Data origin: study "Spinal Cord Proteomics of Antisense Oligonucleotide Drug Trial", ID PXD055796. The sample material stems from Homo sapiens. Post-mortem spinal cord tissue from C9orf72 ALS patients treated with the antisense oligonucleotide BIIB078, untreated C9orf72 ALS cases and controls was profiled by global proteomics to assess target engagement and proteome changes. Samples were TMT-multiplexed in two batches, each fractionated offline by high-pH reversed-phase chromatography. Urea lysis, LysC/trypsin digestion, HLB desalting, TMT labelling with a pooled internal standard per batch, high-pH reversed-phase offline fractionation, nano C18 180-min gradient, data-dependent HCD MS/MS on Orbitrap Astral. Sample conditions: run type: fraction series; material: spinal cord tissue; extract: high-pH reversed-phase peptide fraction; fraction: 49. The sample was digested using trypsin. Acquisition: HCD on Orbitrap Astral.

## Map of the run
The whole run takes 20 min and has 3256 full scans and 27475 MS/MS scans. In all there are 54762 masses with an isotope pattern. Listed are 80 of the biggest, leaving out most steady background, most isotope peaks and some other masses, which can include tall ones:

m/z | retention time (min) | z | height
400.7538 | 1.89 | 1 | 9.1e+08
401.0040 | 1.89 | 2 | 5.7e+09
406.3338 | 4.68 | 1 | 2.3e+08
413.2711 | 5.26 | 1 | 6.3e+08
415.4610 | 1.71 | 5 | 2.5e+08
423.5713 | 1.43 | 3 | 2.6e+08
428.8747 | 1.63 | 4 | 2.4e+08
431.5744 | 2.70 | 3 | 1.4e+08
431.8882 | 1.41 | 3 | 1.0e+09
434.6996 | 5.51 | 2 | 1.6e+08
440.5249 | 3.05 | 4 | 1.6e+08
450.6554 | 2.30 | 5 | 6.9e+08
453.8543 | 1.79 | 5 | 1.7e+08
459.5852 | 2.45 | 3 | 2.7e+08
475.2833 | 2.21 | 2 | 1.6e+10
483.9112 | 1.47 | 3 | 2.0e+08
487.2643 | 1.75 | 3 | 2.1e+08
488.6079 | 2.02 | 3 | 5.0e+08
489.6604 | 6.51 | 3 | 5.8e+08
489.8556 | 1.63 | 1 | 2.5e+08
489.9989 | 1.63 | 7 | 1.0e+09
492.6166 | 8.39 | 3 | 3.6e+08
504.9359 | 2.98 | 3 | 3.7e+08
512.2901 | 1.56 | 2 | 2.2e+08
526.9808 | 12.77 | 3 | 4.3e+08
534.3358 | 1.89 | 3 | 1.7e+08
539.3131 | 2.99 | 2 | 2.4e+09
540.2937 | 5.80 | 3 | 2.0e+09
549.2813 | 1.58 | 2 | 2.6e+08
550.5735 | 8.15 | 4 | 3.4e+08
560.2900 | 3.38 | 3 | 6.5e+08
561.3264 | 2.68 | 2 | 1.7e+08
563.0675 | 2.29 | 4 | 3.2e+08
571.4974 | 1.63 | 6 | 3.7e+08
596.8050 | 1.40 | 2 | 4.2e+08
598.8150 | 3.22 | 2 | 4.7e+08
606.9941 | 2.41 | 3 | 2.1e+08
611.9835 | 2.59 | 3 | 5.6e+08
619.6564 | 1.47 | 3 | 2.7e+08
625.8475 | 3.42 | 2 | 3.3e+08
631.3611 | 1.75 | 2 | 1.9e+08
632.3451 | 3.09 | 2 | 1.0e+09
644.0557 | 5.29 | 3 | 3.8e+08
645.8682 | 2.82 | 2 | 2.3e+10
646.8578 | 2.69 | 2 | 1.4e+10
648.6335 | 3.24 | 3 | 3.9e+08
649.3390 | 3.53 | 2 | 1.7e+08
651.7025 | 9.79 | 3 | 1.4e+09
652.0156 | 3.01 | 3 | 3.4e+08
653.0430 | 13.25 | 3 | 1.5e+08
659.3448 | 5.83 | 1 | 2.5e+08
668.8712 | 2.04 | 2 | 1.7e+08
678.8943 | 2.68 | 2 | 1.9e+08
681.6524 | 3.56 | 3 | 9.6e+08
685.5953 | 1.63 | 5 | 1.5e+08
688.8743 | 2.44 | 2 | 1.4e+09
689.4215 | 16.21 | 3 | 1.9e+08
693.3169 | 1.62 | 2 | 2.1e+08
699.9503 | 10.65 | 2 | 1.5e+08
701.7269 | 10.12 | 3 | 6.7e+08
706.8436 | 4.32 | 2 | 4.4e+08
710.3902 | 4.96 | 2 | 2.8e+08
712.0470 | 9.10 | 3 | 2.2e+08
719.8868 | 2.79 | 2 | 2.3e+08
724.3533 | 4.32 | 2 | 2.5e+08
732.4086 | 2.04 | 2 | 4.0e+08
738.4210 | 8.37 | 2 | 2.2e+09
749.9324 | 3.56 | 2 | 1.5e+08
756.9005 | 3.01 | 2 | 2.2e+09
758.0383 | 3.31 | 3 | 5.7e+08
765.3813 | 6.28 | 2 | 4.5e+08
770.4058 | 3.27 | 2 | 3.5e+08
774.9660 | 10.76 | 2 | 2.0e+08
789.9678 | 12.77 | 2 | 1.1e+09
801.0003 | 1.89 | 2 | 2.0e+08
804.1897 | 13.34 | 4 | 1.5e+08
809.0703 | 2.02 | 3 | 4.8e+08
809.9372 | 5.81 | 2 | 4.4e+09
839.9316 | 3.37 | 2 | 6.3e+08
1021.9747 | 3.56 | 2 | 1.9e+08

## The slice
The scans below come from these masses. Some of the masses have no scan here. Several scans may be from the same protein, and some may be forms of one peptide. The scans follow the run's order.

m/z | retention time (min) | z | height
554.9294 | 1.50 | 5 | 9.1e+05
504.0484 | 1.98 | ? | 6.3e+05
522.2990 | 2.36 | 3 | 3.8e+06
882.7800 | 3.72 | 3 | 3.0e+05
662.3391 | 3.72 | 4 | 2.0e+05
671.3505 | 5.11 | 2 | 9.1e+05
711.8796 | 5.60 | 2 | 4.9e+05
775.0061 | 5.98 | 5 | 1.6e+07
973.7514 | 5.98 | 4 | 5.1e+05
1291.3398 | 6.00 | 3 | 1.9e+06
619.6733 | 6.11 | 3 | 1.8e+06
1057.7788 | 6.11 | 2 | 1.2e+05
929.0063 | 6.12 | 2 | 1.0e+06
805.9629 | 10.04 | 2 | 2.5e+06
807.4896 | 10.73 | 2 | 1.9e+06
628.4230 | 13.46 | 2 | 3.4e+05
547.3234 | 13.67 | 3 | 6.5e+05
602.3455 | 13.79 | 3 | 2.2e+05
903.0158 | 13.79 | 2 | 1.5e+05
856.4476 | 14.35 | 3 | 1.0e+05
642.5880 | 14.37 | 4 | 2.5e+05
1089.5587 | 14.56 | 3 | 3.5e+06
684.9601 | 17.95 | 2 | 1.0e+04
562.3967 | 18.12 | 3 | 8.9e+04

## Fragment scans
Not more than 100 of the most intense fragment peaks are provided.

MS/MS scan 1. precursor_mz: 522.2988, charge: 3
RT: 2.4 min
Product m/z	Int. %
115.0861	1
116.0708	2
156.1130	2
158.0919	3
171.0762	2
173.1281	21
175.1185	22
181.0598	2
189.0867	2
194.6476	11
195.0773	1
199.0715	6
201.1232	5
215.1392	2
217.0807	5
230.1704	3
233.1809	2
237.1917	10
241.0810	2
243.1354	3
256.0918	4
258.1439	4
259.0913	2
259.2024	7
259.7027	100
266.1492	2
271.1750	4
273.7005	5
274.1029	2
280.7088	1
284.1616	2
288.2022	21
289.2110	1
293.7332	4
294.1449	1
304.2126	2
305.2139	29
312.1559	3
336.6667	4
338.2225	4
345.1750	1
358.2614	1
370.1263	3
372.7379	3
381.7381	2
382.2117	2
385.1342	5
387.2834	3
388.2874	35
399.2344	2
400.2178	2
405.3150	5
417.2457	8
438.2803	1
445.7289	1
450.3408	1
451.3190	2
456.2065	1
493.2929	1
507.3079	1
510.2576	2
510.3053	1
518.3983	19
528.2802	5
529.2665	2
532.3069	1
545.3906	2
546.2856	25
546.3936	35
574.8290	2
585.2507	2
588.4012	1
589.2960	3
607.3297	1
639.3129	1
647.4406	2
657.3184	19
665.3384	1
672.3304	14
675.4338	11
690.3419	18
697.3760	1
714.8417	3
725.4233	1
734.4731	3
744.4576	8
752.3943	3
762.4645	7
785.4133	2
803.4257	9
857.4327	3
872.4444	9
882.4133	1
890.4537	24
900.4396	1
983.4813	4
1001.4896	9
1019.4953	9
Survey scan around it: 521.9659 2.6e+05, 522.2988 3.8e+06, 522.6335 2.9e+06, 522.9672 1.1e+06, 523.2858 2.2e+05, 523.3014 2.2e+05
Peak identities: 546.3936 b2, 305.2139 cleaved tag, 890.4537 y8, 175.1185 y1, 518.3983 a2, 675.4338 b3, 1001.4896 y9-H2O, 872.4444 y8-H2O, 803.4257 y7, 1019.4953 y9, 417.2457 y3, 744.4576 b4-H2O, 762.4645 b4, 405.3150 a1, 273.7005 b2^2+, 338.2225 b3^2+, 158.0919 y1-NH3, 734.4731 a4, 372.7379 b4-H2O^2+, 589.2960 y5, 785.4133 y7-H2O, 647.4406 a3, 574.8290 b8^2+, 381.7381 b4^2+, 399.2344 y3-H2O, 400.2178 y3-NH3, 510.2576 y9^2+, 445.7289 y8^2+
Possible identities: {"K(+304.21)LESTLDGLER": 0.55, "K(+304.21)LESLTDGLER": 0.10}
From: Nesprin-1 (SYNE1, Q8NF91), if the peptide is right

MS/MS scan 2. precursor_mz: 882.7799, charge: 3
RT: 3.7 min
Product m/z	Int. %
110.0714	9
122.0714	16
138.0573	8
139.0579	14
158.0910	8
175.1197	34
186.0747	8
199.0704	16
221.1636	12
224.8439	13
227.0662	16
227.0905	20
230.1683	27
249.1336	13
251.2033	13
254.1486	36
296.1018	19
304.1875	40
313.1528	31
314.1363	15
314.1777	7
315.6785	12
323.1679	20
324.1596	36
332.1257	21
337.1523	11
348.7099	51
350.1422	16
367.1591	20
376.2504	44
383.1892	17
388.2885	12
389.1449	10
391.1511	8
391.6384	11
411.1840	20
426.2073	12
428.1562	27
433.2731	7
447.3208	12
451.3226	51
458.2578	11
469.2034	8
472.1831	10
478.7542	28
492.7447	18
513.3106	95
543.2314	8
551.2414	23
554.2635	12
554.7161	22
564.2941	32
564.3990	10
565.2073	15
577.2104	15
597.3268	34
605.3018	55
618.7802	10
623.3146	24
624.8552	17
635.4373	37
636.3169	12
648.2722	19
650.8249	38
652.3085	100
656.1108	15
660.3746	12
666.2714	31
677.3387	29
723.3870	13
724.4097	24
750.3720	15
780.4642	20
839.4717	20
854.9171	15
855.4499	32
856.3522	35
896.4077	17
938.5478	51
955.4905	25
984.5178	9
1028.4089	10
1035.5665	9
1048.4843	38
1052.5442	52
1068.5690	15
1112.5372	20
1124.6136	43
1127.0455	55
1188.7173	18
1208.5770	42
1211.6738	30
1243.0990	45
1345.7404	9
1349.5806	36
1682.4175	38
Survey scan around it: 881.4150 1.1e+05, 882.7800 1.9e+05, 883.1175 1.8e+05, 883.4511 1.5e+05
Peak identities: 513.3106 b2, 605.3018 b9^2+, 1127.0455 y19-H2O^2+, 938.5478 y6, 451.3226 y1, 376.2504 b1, 1124.6136 y8, 635.4373 y3, 597.3268 y9-H2O^2+, 855.4499 b5, 724.4097 b4, 332.1257 MEA internal, 411.1840 PPES internal, 1112.5372 b8, 492.7447 b6^2+, 314.1363 PES internal, 564.3990 y2, 472.1831 PNME internal, 110.0714 H immonium
Possible identities: {"(+304.21)-AHPNMEAGPPESGESTDALK(+304.21)": 0.99}
From: Caspase-4 (CASP4, P49662)

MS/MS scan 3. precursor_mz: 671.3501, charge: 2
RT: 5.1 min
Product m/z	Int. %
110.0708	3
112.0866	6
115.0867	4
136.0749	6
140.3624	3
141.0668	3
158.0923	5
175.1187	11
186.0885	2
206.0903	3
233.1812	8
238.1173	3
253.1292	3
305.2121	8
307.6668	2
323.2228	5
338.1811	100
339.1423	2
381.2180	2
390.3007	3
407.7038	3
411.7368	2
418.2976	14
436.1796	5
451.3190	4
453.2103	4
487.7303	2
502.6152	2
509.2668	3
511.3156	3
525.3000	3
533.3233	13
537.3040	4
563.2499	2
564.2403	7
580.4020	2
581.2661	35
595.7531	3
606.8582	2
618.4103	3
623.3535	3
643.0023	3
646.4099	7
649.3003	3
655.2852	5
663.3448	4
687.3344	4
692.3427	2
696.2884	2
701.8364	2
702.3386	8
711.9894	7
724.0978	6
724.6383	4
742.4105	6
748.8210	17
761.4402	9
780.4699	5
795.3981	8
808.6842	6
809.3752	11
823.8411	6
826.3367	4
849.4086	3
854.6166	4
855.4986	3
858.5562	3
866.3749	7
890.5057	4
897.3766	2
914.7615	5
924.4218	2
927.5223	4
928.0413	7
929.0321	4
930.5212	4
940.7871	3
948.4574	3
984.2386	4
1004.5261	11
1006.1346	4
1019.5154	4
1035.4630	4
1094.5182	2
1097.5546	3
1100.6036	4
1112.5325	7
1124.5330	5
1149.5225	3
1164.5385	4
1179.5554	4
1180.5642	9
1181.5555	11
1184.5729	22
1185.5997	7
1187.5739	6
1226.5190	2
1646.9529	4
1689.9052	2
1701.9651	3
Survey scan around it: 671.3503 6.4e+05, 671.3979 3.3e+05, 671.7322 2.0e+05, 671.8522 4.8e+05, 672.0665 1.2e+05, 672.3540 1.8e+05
Peak identities: 338.1811 y2, 581.2661 y4, 418.2976 b1, 533.3233 b2, 809.3752 y6, 1004.5261 b6, 175.1187 y1, 761.4402 b4, 305.2121 cleaved tag, 564.2403 y4-NH3, 646.4099 b3, 112.0866 R-NH3 immonium, 136.0749 Y immonium, 436.1796 y3-NH3, 158.0923 y1-NH3, 453.2103 y3, 390.3007 a1, 618.4103 a3, 563.2499 y4-H2O, 696.2884 y5
Possible identities: {"(+304.21)-LDLDQDYR": 0.99}
From: DNA dC->dU-editing enzyme APOBEC-3G (APOBEC3G, Q9HC16)

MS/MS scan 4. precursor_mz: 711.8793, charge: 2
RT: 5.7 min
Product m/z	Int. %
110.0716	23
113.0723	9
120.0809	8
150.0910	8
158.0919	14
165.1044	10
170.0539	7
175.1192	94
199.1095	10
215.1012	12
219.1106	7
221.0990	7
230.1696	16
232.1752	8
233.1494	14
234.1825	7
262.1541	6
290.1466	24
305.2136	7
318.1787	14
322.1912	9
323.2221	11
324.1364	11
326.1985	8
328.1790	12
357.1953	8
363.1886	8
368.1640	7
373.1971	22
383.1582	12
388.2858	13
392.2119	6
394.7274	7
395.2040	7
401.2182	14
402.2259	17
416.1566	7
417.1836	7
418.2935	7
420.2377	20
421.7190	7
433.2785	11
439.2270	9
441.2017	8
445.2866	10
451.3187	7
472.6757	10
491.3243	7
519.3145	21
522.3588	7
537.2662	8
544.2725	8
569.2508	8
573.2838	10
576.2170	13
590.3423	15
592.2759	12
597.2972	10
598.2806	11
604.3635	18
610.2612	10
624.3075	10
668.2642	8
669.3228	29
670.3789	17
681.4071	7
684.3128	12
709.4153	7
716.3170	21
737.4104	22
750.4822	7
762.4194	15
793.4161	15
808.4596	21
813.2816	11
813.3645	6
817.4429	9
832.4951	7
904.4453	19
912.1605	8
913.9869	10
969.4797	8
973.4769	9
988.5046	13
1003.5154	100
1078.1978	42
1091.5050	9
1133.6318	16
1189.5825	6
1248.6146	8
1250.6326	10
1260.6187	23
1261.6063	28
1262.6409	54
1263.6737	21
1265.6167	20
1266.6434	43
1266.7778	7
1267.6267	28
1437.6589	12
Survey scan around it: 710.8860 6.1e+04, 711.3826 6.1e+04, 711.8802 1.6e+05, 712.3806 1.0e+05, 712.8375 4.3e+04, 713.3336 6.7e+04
Peak identities: 1003.5154 y9, 175.1192 y1, 669.3228 y6-NH3, 290.1466 y2, 737.4104 b4, 519.3145 b2, 808.4596 b5, 420.2377 b1, 904.4453 y8, 1133.6318 b8, 590.3423 b3, 158.0919 y1-NH3, 318.1787 VAF internal, 598.2806 y5-NH3, 597.2972 y5-H2O, 120.0809 F immonium, 305.2136 cleaved tag, 491.3243 a2, 709.4153 a4
Possible identities: {"(+304.21)-DVAFAPEVDR": 0.99}
From: Nesprin-1 (SYNE1, Q8NF91)

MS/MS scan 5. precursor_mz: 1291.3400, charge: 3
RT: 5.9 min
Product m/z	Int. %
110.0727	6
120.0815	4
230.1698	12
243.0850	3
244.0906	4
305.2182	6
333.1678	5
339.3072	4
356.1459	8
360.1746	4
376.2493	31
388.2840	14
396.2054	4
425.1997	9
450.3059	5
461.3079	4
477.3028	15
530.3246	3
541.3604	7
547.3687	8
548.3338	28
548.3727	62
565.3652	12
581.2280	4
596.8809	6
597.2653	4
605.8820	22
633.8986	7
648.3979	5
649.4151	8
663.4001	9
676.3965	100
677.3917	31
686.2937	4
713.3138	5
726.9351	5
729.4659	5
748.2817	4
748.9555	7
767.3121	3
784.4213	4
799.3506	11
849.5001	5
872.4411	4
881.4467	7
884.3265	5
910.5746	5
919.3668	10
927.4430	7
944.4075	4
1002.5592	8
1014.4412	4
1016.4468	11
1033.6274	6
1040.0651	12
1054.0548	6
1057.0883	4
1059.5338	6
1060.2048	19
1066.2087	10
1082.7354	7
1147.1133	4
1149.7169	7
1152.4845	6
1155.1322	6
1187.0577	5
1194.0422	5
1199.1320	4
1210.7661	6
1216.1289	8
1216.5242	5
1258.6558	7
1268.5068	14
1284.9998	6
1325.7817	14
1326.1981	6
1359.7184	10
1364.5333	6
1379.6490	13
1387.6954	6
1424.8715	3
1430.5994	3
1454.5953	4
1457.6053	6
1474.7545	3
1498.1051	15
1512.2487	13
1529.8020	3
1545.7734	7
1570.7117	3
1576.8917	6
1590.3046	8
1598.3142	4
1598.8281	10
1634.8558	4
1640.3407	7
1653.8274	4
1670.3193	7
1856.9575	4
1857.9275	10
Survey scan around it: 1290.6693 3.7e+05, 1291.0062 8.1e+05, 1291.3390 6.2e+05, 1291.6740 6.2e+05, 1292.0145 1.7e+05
Peak identities: 676.3965 b4, 548.3727 y2, 376.2493 b1, 548.3338 b3, 605.8820 y5^2+, 477.3028 b2, 1325.7817 y6, 425.1997 PPTE internal, 663.4001 y6^2+, 541.3604 y4^2+, 1258.6558 b10, 1210.7661 y5, 1387.6954 b11, 1155.1322 y15^2+, 1326.1981 y19-H2O^2+, 596.8809 y5-H2O^2+, 1284.9998 precursor-NH3^3+, 648.3979 a4, 1424.8715 y7, 530.3246 b3-H2O, 1474.7545 b12
Possible identities: {"(+304.21)-ATAQPPTETGESSQAEENIEAVDETK(+304.21)PK(+304.21) as its M+2 isotope": 0.90}
From: Neuromodulin (GAP43, P17677)

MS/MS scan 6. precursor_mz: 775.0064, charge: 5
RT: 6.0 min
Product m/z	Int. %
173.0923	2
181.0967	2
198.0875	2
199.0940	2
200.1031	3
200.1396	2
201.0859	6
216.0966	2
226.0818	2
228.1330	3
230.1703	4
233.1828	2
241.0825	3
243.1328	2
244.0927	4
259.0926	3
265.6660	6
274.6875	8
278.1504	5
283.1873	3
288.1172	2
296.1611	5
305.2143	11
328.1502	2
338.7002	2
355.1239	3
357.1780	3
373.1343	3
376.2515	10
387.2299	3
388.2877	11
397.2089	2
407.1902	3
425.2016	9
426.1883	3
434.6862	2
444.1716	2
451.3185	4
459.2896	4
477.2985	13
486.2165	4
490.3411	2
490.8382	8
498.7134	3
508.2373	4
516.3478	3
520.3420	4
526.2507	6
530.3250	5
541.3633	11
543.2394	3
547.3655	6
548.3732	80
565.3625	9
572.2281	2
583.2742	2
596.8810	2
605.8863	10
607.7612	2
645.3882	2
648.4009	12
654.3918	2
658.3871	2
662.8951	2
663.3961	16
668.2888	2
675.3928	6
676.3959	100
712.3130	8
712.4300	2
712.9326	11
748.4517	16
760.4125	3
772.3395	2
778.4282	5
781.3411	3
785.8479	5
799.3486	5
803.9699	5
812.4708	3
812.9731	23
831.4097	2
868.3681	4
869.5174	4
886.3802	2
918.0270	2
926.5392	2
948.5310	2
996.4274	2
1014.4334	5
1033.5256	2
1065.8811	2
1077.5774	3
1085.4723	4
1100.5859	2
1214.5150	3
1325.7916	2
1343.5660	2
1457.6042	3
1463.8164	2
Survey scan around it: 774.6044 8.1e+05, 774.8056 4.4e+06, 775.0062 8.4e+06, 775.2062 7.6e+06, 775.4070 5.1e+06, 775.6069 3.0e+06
Peak identities: 676.3959 b4, 548.3732 y2, 812.9731 y9^2+, 748.4517 y8^2+, 663.3961 y6^2+, 477.2985 b2, 648.4009 a4, 712.9326 y7^2+, 305.2143 cleaved tag, 541.3633 y4^2+, 376.2515 b1, 605.8863 y5^2+, 425.2016 PPTE internal, 490.8382 y3^2+, 274.6875 y2^2+, 201.0859 AE internal, 526.2507 PPTET internal, 530.3250 b3-H2O, 278.1504 PPT-H2O internal, 296.1611 PPT internal, 778.4282 DETK(+304.21) internal, 803.9699 y9-H2O^2+, 451.3185 y1, 244.0927 EN internal, 869.5174 y10^2+, 459.2896 b2-H2O, 520.3420 a3, 486.2165 EENI internal, 241.0825 EE-H2O internal, 355.1239 EEN-H2O internal, 373.1343 EEN internal, 357.1780 ENI internal, 259.0926 EE internal, 200.1031 AQ internal, 228.1330 NI internal, 1100.5859 b8, 226.0818 EN-H2O internal, 926.5392 y11^2+, 444.1716 AEEN internal, 288.1172 ETG internal, 596.8810 y5-H2O^2+, 243.1328 IE internal, 583.2742 PPTETG internal, 1325.7916 y6, 654.3918 y6-H2O^2+, 200.1396 NI-CO internal, 173.0923 TA internal, 658.3871 b4-H2O, 918.0270 y11-NH3^2+, 216.0966 SQ internal, 328.1502 PTE internal, 198.0875 SQ-H2O internal
Possible identities: {"(+304.21)-ATAQPPTETGESSQAEENIEAVDETK(+304.21)PK(+304.21) as its M+1 isotope": 0.99}
From: Neuromodulin (GAP43, P17677)

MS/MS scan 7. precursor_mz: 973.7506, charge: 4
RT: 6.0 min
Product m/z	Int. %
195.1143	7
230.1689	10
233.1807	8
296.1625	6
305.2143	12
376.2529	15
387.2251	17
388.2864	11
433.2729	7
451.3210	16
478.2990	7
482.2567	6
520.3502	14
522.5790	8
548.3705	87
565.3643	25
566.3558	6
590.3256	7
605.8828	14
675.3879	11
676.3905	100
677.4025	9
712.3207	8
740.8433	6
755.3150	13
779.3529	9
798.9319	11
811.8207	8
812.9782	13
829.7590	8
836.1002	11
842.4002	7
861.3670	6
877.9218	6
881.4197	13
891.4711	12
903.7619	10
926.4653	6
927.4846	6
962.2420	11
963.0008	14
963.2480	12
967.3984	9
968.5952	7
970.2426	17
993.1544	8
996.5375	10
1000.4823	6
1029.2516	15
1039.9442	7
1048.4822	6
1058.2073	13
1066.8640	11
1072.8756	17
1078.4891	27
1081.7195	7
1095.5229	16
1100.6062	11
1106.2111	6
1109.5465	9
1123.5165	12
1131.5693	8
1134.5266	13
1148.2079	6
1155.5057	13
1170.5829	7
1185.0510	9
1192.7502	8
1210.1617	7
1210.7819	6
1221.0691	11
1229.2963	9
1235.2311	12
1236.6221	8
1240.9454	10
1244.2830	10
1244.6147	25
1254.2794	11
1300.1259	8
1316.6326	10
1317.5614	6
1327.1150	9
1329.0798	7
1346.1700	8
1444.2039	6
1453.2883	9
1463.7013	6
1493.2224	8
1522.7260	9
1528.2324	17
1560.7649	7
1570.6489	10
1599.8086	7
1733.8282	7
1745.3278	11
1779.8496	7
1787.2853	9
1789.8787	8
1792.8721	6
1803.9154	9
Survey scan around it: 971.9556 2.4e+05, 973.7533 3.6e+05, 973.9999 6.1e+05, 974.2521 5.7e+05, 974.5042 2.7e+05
Peak identities: 676.3905 b4, 548.3705 y2, 1244.6147 y17-NH3^2+, 1072.8756 y24^3+, 451.3210 y1, 376.2529 b1, 605.8828 y5^2+, 520.3502 a3, 812.9782 y9^2+, 305.2143 cleaved tag, 1100.6062 b8, 1346.1700 y19^2+, 1192.7502 y5-H2O, 1599.8086 y24-H2O^2+, 1081.7195 y4, 296.1625 PPT internal, 1210.7819 y5
Possible identities: {"(+304.21)-ATAQPPTETGESSQAEENIEAVDETK(+304.21)PK(+304.21) with a sodium ion in place of a proton (+21.982 Da); the site is not settled": 0.40}
From: Neuromodulin (GAP43, P17677), if the peptide is right

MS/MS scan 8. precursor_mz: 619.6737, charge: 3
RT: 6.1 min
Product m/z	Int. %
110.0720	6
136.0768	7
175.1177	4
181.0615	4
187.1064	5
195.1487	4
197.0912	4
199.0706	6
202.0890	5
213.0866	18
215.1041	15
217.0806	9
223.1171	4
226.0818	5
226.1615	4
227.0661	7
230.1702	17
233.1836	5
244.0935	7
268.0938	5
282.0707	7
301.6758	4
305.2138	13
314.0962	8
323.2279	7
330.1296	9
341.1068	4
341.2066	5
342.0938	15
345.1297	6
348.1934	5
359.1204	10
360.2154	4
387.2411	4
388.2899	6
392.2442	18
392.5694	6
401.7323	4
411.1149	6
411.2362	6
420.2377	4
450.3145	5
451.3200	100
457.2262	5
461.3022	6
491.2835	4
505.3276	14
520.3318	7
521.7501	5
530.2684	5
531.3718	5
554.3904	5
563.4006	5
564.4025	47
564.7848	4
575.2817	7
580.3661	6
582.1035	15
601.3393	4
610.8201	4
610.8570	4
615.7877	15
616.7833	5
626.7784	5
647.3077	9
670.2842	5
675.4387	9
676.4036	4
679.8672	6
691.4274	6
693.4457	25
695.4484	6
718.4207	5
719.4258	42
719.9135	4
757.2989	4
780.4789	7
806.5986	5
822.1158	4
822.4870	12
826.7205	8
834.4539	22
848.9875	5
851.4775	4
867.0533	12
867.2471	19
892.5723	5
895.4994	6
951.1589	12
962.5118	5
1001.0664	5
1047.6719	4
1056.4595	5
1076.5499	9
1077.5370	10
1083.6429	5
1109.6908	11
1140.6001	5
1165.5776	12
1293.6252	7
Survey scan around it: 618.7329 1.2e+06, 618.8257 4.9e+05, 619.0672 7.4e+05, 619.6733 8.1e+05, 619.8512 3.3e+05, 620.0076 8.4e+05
Peak identities: 451.3200 y1, 564.4025 y2, 719.4258 b4, 693.4457 y3, 834.4539 b5, 392.2442 b1, 505.3276 b2, 305.2138 cleaved tag, 359.1204 N(+0.98)QD internal, 1077.5370 b7, 675.4387 y3-H2O, 330.1296 DVN(+0.98) internal, 780.4789 y4, 1293.6252 b9, 895.4994 y5, 691.4274 a4, 962.5118 b6, 610.8201 y8-NH3^2+, 226.1615 y1^2+
Possible identities: {"(+304.21)-SLDVN(+0.98)QDSELK(+304.21)": 0.98}
From: Protein S100-A13 (S100A13, Q99584)

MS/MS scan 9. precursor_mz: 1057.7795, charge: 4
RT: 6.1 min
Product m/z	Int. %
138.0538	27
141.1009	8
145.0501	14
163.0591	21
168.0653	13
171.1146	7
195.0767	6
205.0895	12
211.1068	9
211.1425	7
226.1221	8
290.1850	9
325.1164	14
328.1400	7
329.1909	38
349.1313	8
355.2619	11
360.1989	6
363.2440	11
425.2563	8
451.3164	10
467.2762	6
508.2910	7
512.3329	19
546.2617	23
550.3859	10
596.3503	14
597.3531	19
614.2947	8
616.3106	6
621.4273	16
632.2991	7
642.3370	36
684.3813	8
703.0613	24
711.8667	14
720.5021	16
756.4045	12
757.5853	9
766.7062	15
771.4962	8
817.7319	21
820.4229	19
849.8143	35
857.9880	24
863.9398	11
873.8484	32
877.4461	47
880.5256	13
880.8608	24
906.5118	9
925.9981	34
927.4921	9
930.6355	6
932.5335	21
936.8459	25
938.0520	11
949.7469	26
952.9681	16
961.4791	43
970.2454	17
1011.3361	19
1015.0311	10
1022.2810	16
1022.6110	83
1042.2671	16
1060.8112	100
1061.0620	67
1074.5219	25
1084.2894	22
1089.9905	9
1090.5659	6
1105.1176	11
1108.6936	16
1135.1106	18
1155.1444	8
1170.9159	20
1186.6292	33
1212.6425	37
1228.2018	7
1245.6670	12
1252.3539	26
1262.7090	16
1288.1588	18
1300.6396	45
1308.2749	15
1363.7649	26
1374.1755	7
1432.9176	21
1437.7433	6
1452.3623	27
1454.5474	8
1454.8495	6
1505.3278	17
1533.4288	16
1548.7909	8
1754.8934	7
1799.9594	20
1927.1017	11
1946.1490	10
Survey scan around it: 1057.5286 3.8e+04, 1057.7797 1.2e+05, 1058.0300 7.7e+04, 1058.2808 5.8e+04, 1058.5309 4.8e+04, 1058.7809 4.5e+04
Peak identities: 877.4461 b10^2+, 961.4791 b12^2+, 329.1909 y3, 642.3370 y13^2+, 1186.6292 y12, 1074.5219 b14^2+, 820.4229 b9^2+, 597.3531 y6 isotope, 1262.7090 b6-H2O, 952.9681 b12-NH3^2+, 596.3503 y6, 1548.7909 y16-H2O, 1437.7433 y15
Possible identities: {"(+304.21)-DK(+304.21)DSPETEENPAPEPRSATEPGPPGYSVSPAVPGR as its M+2 isotope": 0.75, "(+304.21)-DK(+304.21)DSPETEEN(+0.98)PAPEPRSATEPGPPGYSVSPAVPGR as its M+1 isotope": 0.10}
From: Hepatic and glial cell adhesion molecule (HEPACAM, Q14CZ8)

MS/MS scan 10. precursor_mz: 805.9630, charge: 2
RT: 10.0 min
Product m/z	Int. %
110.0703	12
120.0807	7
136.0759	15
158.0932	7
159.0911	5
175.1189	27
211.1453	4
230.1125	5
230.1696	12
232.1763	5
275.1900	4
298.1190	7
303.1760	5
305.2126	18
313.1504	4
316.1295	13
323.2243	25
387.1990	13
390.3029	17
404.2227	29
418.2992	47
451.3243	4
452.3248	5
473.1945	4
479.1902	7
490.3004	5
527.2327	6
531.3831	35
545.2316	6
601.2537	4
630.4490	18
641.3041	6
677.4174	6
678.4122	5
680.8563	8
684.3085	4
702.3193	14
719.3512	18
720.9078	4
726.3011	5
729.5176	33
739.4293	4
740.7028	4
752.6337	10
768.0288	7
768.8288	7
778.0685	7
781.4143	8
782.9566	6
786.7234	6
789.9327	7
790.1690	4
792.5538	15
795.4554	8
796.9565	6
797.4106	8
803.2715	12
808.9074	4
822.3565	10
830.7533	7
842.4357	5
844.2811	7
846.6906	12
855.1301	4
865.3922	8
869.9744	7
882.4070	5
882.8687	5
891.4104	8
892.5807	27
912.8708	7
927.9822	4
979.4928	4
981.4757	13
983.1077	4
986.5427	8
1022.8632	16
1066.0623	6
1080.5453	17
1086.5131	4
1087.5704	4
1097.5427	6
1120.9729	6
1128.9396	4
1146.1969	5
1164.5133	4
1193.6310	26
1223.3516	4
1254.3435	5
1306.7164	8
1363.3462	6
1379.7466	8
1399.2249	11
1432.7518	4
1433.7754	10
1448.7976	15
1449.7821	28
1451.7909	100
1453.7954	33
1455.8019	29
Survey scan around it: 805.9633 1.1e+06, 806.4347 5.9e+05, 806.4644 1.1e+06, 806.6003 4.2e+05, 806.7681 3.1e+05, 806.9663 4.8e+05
Peak identities: 418.2992 b1, 531.3831 b2, 175.1189 y1, 1193.6310 y9, 305.2126 cleaved tag, 630.4490 b3, 390.3029 a1, 1080.5453 y8, 981.4757 y7, 110.0703 H immonium, 158.0932 y1-NH3, 796.9565 precursor-H2O^2+
Possible identities: {"(+304.21)-LLVHQRM(+15.99)HTR": 0.90}
From: Zinc finger protein 268 (ZNF268, Q14587)

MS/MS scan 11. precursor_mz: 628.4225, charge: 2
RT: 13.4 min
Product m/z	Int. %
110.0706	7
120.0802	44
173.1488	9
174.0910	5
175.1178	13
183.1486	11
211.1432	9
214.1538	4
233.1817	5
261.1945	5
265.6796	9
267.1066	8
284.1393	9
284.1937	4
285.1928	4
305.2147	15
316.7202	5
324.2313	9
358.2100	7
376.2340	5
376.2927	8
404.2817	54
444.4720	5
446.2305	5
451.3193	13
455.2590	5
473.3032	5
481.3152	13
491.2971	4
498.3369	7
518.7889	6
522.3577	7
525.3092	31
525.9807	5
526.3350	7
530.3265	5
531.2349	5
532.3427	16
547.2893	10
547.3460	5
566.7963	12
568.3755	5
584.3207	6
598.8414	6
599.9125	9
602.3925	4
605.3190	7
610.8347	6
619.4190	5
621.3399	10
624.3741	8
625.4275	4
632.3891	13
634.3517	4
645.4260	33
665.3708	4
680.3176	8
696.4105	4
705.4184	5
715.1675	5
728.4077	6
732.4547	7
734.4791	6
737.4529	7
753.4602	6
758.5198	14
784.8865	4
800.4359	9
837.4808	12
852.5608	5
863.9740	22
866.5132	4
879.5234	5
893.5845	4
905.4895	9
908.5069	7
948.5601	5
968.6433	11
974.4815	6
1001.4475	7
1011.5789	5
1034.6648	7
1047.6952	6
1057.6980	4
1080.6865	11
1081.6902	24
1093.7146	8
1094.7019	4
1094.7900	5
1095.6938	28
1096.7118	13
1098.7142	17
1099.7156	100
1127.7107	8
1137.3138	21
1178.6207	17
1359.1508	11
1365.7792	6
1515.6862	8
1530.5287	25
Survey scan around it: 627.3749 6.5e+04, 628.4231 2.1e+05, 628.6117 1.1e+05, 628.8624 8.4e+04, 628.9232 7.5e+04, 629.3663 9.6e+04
Peak identities: 404.2817 b1, 645.4260 b4, 532.3427 b3, 305.2147 cleaved tag, 758.5198 b5, 481.3152 y4-NH3, 175.1178 y1, 968.6433 b7, 376.2927 a1, 498.3369 y4, 852.5608 y8, 619.4190 precursor-H2O^2+
Possible identities: {"(+304.21)-VAGLLPLLR": 0.99}
From: Stabilin-1 (STAB1, Q9NY15)

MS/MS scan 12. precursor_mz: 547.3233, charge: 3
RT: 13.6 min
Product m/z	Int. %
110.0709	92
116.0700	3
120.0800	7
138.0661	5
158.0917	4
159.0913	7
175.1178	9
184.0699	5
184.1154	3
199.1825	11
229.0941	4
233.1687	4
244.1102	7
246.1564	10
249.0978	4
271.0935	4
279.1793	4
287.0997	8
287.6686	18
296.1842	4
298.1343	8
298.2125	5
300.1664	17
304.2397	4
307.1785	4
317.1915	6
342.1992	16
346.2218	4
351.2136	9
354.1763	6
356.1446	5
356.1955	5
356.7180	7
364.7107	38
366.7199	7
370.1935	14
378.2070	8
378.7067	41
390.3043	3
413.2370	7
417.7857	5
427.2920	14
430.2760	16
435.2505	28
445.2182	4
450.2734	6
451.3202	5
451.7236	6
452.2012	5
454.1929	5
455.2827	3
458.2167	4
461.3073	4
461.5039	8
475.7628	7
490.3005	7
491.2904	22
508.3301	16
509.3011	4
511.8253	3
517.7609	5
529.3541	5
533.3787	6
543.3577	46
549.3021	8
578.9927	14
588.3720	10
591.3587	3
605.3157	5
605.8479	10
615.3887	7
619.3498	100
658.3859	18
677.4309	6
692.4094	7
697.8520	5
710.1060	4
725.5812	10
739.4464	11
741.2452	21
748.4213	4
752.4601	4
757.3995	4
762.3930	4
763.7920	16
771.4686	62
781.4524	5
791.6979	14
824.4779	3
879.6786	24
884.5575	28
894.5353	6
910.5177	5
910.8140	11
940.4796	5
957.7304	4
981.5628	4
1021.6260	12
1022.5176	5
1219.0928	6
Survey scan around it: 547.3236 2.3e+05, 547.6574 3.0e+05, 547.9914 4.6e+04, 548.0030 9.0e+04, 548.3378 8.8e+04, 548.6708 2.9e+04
Peak identities: 619.3498 b2, 110.0709 H immonium, 771.4686 y7, 543.3577 y5, 378.7067 b3^2+, 884.5575 y8, 435.2505 b4^2+, 491.2904 b1, 658.3859 y6, 300.1664 y3-NH3, 430.2760 y4, 342.1992 LLD internal, 370.1935 b3-NH3^2+, 1021.6260 y9, 605.8479 b7^2+, 246.1564 y2, 175.1178 y1, 549.3021 b6^2+, 413.2370 DLIA internal, 159.0913 W immonium, 317.1915 y3, 298.2125 LIA internal, 158.0917 y1-NH3, 455.2827 LLDL internal, 591.3587 a2
Possible identities: {"(+304.21)-WQHLLDLIAAR": 0.99}
From: Nesprin-1 (SYNE1, Q8NF91)

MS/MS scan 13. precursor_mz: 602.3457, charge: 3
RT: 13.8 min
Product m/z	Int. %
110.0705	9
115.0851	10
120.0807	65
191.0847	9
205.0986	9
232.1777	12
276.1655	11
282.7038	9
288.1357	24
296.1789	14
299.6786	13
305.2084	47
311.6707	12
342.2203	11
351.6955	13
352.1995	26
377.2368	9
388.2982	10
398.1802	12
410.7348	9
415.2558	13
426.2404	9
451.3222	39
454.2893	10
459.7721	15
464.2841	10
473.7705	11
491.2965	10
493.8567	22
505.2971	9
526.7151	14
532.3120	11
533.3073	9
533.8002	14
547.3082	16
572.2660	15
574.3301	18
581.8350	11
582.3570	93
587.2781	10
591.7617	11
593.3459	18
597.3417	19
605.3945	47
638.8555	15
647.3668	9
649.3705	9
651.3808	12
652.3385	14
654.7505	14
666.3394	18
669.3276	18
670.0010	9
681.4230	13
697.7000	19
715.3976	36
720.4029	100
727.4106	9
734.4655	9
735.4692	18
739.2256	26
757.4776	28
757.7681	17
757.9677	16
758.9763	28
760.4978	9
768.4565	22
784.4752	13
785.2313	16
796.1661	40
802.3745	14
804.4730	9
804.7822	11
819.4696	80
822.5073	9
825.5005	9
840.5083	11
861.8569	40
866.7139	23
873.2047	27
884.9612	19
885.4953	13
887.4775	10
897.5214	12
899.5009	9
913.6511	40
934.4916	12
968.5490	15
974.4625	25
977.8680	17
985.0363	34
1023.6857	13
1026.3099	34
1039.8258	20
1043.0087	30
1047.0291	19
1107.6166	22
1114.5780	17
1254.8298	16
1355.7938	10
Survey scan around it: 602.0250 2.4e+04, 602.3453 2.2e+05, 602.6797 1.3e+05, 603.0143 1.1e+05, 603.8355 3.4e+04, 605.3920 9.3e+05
Peak identities: 720.4029 b3, 582.3570 y2, 819.4696 b4, 120.0807 F immonium, 451.3222 y1, 768.4565 y4, 574.3301 b2-H2O, 968.5490 y6-H2O, 681.4230 y3, 491.2965 b1, 649.3705 y9-NH3^2+
Possible identities: {"(+304.21)-WTQVFASVMK(+304.21)": 0.99}
From: TBC1 domain family member 12 (TBC1D12, O60347)

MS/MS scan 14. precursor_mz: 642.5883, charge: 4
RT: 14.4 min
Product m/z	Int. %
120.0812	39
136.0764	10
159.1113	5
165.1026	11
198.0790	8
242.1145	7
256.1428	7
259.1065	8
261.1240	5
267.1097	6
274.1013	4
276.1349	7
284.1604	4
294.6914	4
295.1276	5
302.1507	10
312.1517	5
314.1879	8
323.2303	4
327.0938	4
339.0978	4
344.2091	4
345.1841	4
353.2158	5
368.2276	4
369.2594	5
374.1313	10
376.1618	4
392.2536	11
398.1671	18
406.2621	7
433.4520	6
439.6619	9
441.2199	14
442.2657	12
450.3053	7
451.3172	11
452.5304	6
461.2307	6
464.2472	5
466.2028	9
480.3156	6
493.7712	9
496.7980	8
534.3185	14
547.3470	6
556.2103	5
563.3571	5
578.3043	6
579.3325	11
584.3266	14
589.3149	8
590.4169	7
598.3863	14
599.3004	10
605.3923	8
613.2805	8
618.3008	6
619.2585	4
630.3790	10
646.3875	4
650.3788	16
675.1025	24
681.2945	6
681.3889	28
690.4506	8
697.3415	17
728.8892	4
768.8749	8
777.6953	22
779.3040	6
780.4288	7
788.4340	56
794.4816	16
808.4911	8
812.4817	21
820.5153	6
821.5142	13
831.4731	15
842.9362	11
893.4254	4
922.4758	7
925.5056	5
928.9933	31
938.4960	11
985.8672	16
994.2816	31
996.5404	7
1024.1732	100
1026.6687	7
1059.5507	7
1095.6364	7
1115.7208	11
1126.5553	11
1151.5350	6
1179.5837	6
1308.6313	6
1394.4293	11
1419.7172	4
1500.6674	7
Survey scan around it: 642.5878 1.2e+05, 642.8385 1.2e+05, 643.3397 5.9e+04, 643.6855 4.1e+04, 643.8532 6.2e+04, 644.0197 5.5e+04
Peak identities: 120.0812 F immonium, 681.3889 b3, 697.3415 y5, 794.4816 b4, 534.3185 b2, 441.2199 y3, 938.4960 y7, 1126.5553 y9, 599.3004 y10^2+, 406.2621 b1, 1095.6364 b7, 276.1349 y4-H2O^2+, 996.5404 b6, 461.2307 y7-NH3^2+, 1179.5837 y10-H2O, 1308.6313 y11-NH3, 925.5056 b5
Possible identities: {"(+304.21)-TQFLMAVFQATSQIQQHER": 0.99}
From: Nesprin-1 (SYNE1, Q8NF91)

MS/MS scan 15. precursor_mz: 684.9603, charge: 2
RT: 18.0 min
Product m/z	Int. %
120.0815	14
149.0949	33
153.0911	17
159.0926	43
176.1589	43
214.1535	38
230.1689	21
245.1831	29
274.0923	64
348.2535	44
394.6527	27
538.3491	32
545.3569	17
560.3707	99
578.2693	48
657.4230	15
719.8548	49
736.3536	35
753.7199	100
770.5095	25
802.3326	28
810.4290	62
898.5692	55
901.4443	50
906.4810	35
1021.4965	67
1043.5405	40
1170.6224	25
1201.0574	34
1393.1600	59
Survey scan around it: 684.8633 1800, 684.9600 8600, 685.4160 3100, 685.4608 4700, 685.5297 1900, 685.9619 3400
Peak identities: 560.3707 b3, 898.5692 b6, 348.2535 a1, 245.1831 y2, 770.5095 b5, 657.4230 b4
Possible identities: {"(+304.21)-AALPLQLLLL": 0.99}
From: Nesprin-1 (SYNE1, Q8NF91) (or a close relative)

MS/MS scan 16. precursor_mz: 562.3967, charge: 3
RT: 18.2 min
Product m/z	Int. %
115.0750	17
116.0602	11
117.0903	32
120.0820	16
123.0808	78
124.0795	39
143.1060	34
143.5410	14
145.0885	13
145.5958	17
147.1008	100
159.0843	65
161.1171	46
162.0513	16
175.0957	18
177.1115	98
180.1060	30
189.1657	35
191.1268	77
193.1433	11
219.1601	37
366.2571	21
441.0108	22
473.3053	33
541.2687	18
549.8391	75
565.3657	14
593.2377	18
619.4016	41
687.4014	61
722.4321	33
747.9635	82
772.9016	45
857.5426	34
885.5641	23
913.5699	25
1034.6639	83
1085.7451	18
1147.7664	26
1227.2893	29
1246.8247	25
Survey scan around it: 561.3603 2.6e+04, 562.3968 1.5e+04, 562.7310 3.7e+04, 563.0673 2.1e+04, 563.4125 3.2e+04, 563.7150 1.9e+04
Peak identities: none
Possible identities: unassigned

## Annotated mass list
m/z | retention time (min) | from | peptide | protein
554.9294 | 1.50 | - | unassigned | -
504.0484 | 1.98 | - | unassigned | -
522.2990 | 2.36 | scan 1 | K(+304.21)LESTLDGLER (uncertain) | SYNE1, if the peptide is right
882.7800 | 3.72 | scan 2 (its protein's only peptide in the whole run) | (+304.21)-AHPNMEAGPPESGESTDALK(+304.21) | CASP4 (rests on one peptide)
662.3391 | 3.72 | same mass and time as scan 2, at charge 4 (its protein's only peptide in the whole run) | (+304.21)-AHPNMEAGPPESGESTDALK(+304.21) | CASP4 (rests on one peptide)
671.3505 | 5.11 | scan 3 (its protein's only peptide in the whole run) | (+304.21)-LDLDQDYR | APOBEC3G (rests on one peptide)
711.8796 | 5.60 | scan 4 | (+304.21)-DVAFAPEVDR | SYNE1
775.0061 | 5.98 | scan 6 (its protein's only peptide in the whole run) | (+304.21)-ATAQPPTETGESSQAEENIEAVDETK(+304.21)PK(+304.21) as its M+1 isotope | GAP43 (rests on one peptide)
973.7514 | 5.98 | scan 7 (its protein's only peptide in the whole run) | (+304.21)-ATAQPPTETGESSQAEENIEAVDETK(+304.21)PK(+304.21) with a sodium ion in place of a proton (+21.982 Da) (unlocalised) (only a guess) | GAP43, if the peptide is right (rests on one peptide)
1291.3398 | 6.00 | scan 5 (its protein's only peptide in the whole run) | (+304.21)-ATAQPPTETGESSQAEENIEAVDETK(+304.21)PK(+304.21) as its M+2 isotope | GAP43 (rests on one peptide)
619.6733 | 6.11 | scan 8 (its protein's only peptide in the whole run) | (+304.21)-SLDVN(+0.98)QDSELK(+304.21) | S100A13 (rests on one peptide)
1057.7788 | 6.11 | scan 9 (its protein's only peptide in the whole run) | (+304.21)-DK(+304.21)DSPETEENPAPEPRSATEPGPPGYSVSPAVPGR as its M+2 isotope (uncertain) | HEPACAM (rests on one peptide)
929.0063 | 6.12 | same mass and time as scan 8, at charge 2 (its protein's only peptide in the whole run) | (+304.21)-SLDVN(+0.98)QDSELK(+304.21) | S100A13 (rests on one peptide)
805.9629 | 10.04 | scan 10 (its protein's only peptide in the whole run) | (+304.21)-LLVHQRM(+15.99)HTR | ZNF268 (rests on one peptide)
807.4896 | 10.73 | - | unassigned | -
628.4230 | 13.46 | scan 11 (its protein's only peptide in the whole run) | (+304.21)-VAGLLPLLR | STAB1 (rests on one peptide)
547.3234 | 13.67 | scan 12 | (+304.21)-WQHLLDLIAAR | SYNE1
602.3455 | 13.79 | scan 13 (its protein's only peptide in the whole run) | (+304.21)-WTQVFASVMK(+304.21) | TBC1D12 (rests on one peptide)
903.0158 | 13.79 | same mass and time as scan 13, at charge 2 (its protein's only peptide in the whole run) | (+304.21)-WTQVFASVMK(+304.21) | TBC1D12 (rests on one peptide)
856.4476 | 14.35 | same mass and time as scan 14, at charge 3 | (+304.21)-TQFLMAVFQATSQIQQHER | SYNE1
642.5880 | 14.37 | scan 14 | (+304.21)-TQFLMAVFQATSQIQQHER | SYNE1
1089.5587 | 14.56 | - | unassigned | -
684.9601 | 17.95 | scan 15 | (+304.21)-AALPLQLLLL | SYNE1 (or a close relative)
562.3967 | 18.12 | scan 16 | unassigned | -

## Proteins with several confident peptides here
- Scans 4, 12, 14 and 15: 4 peptides of Nesprin-1 (SYNE1, Q8NF91). These scans cover residues 2049-2058, 4456-4474, 7866-7876 and 8747-8756 of its 8797 residues. 1 of the peptides could also come from a close relative. Scan 1 may belong here too.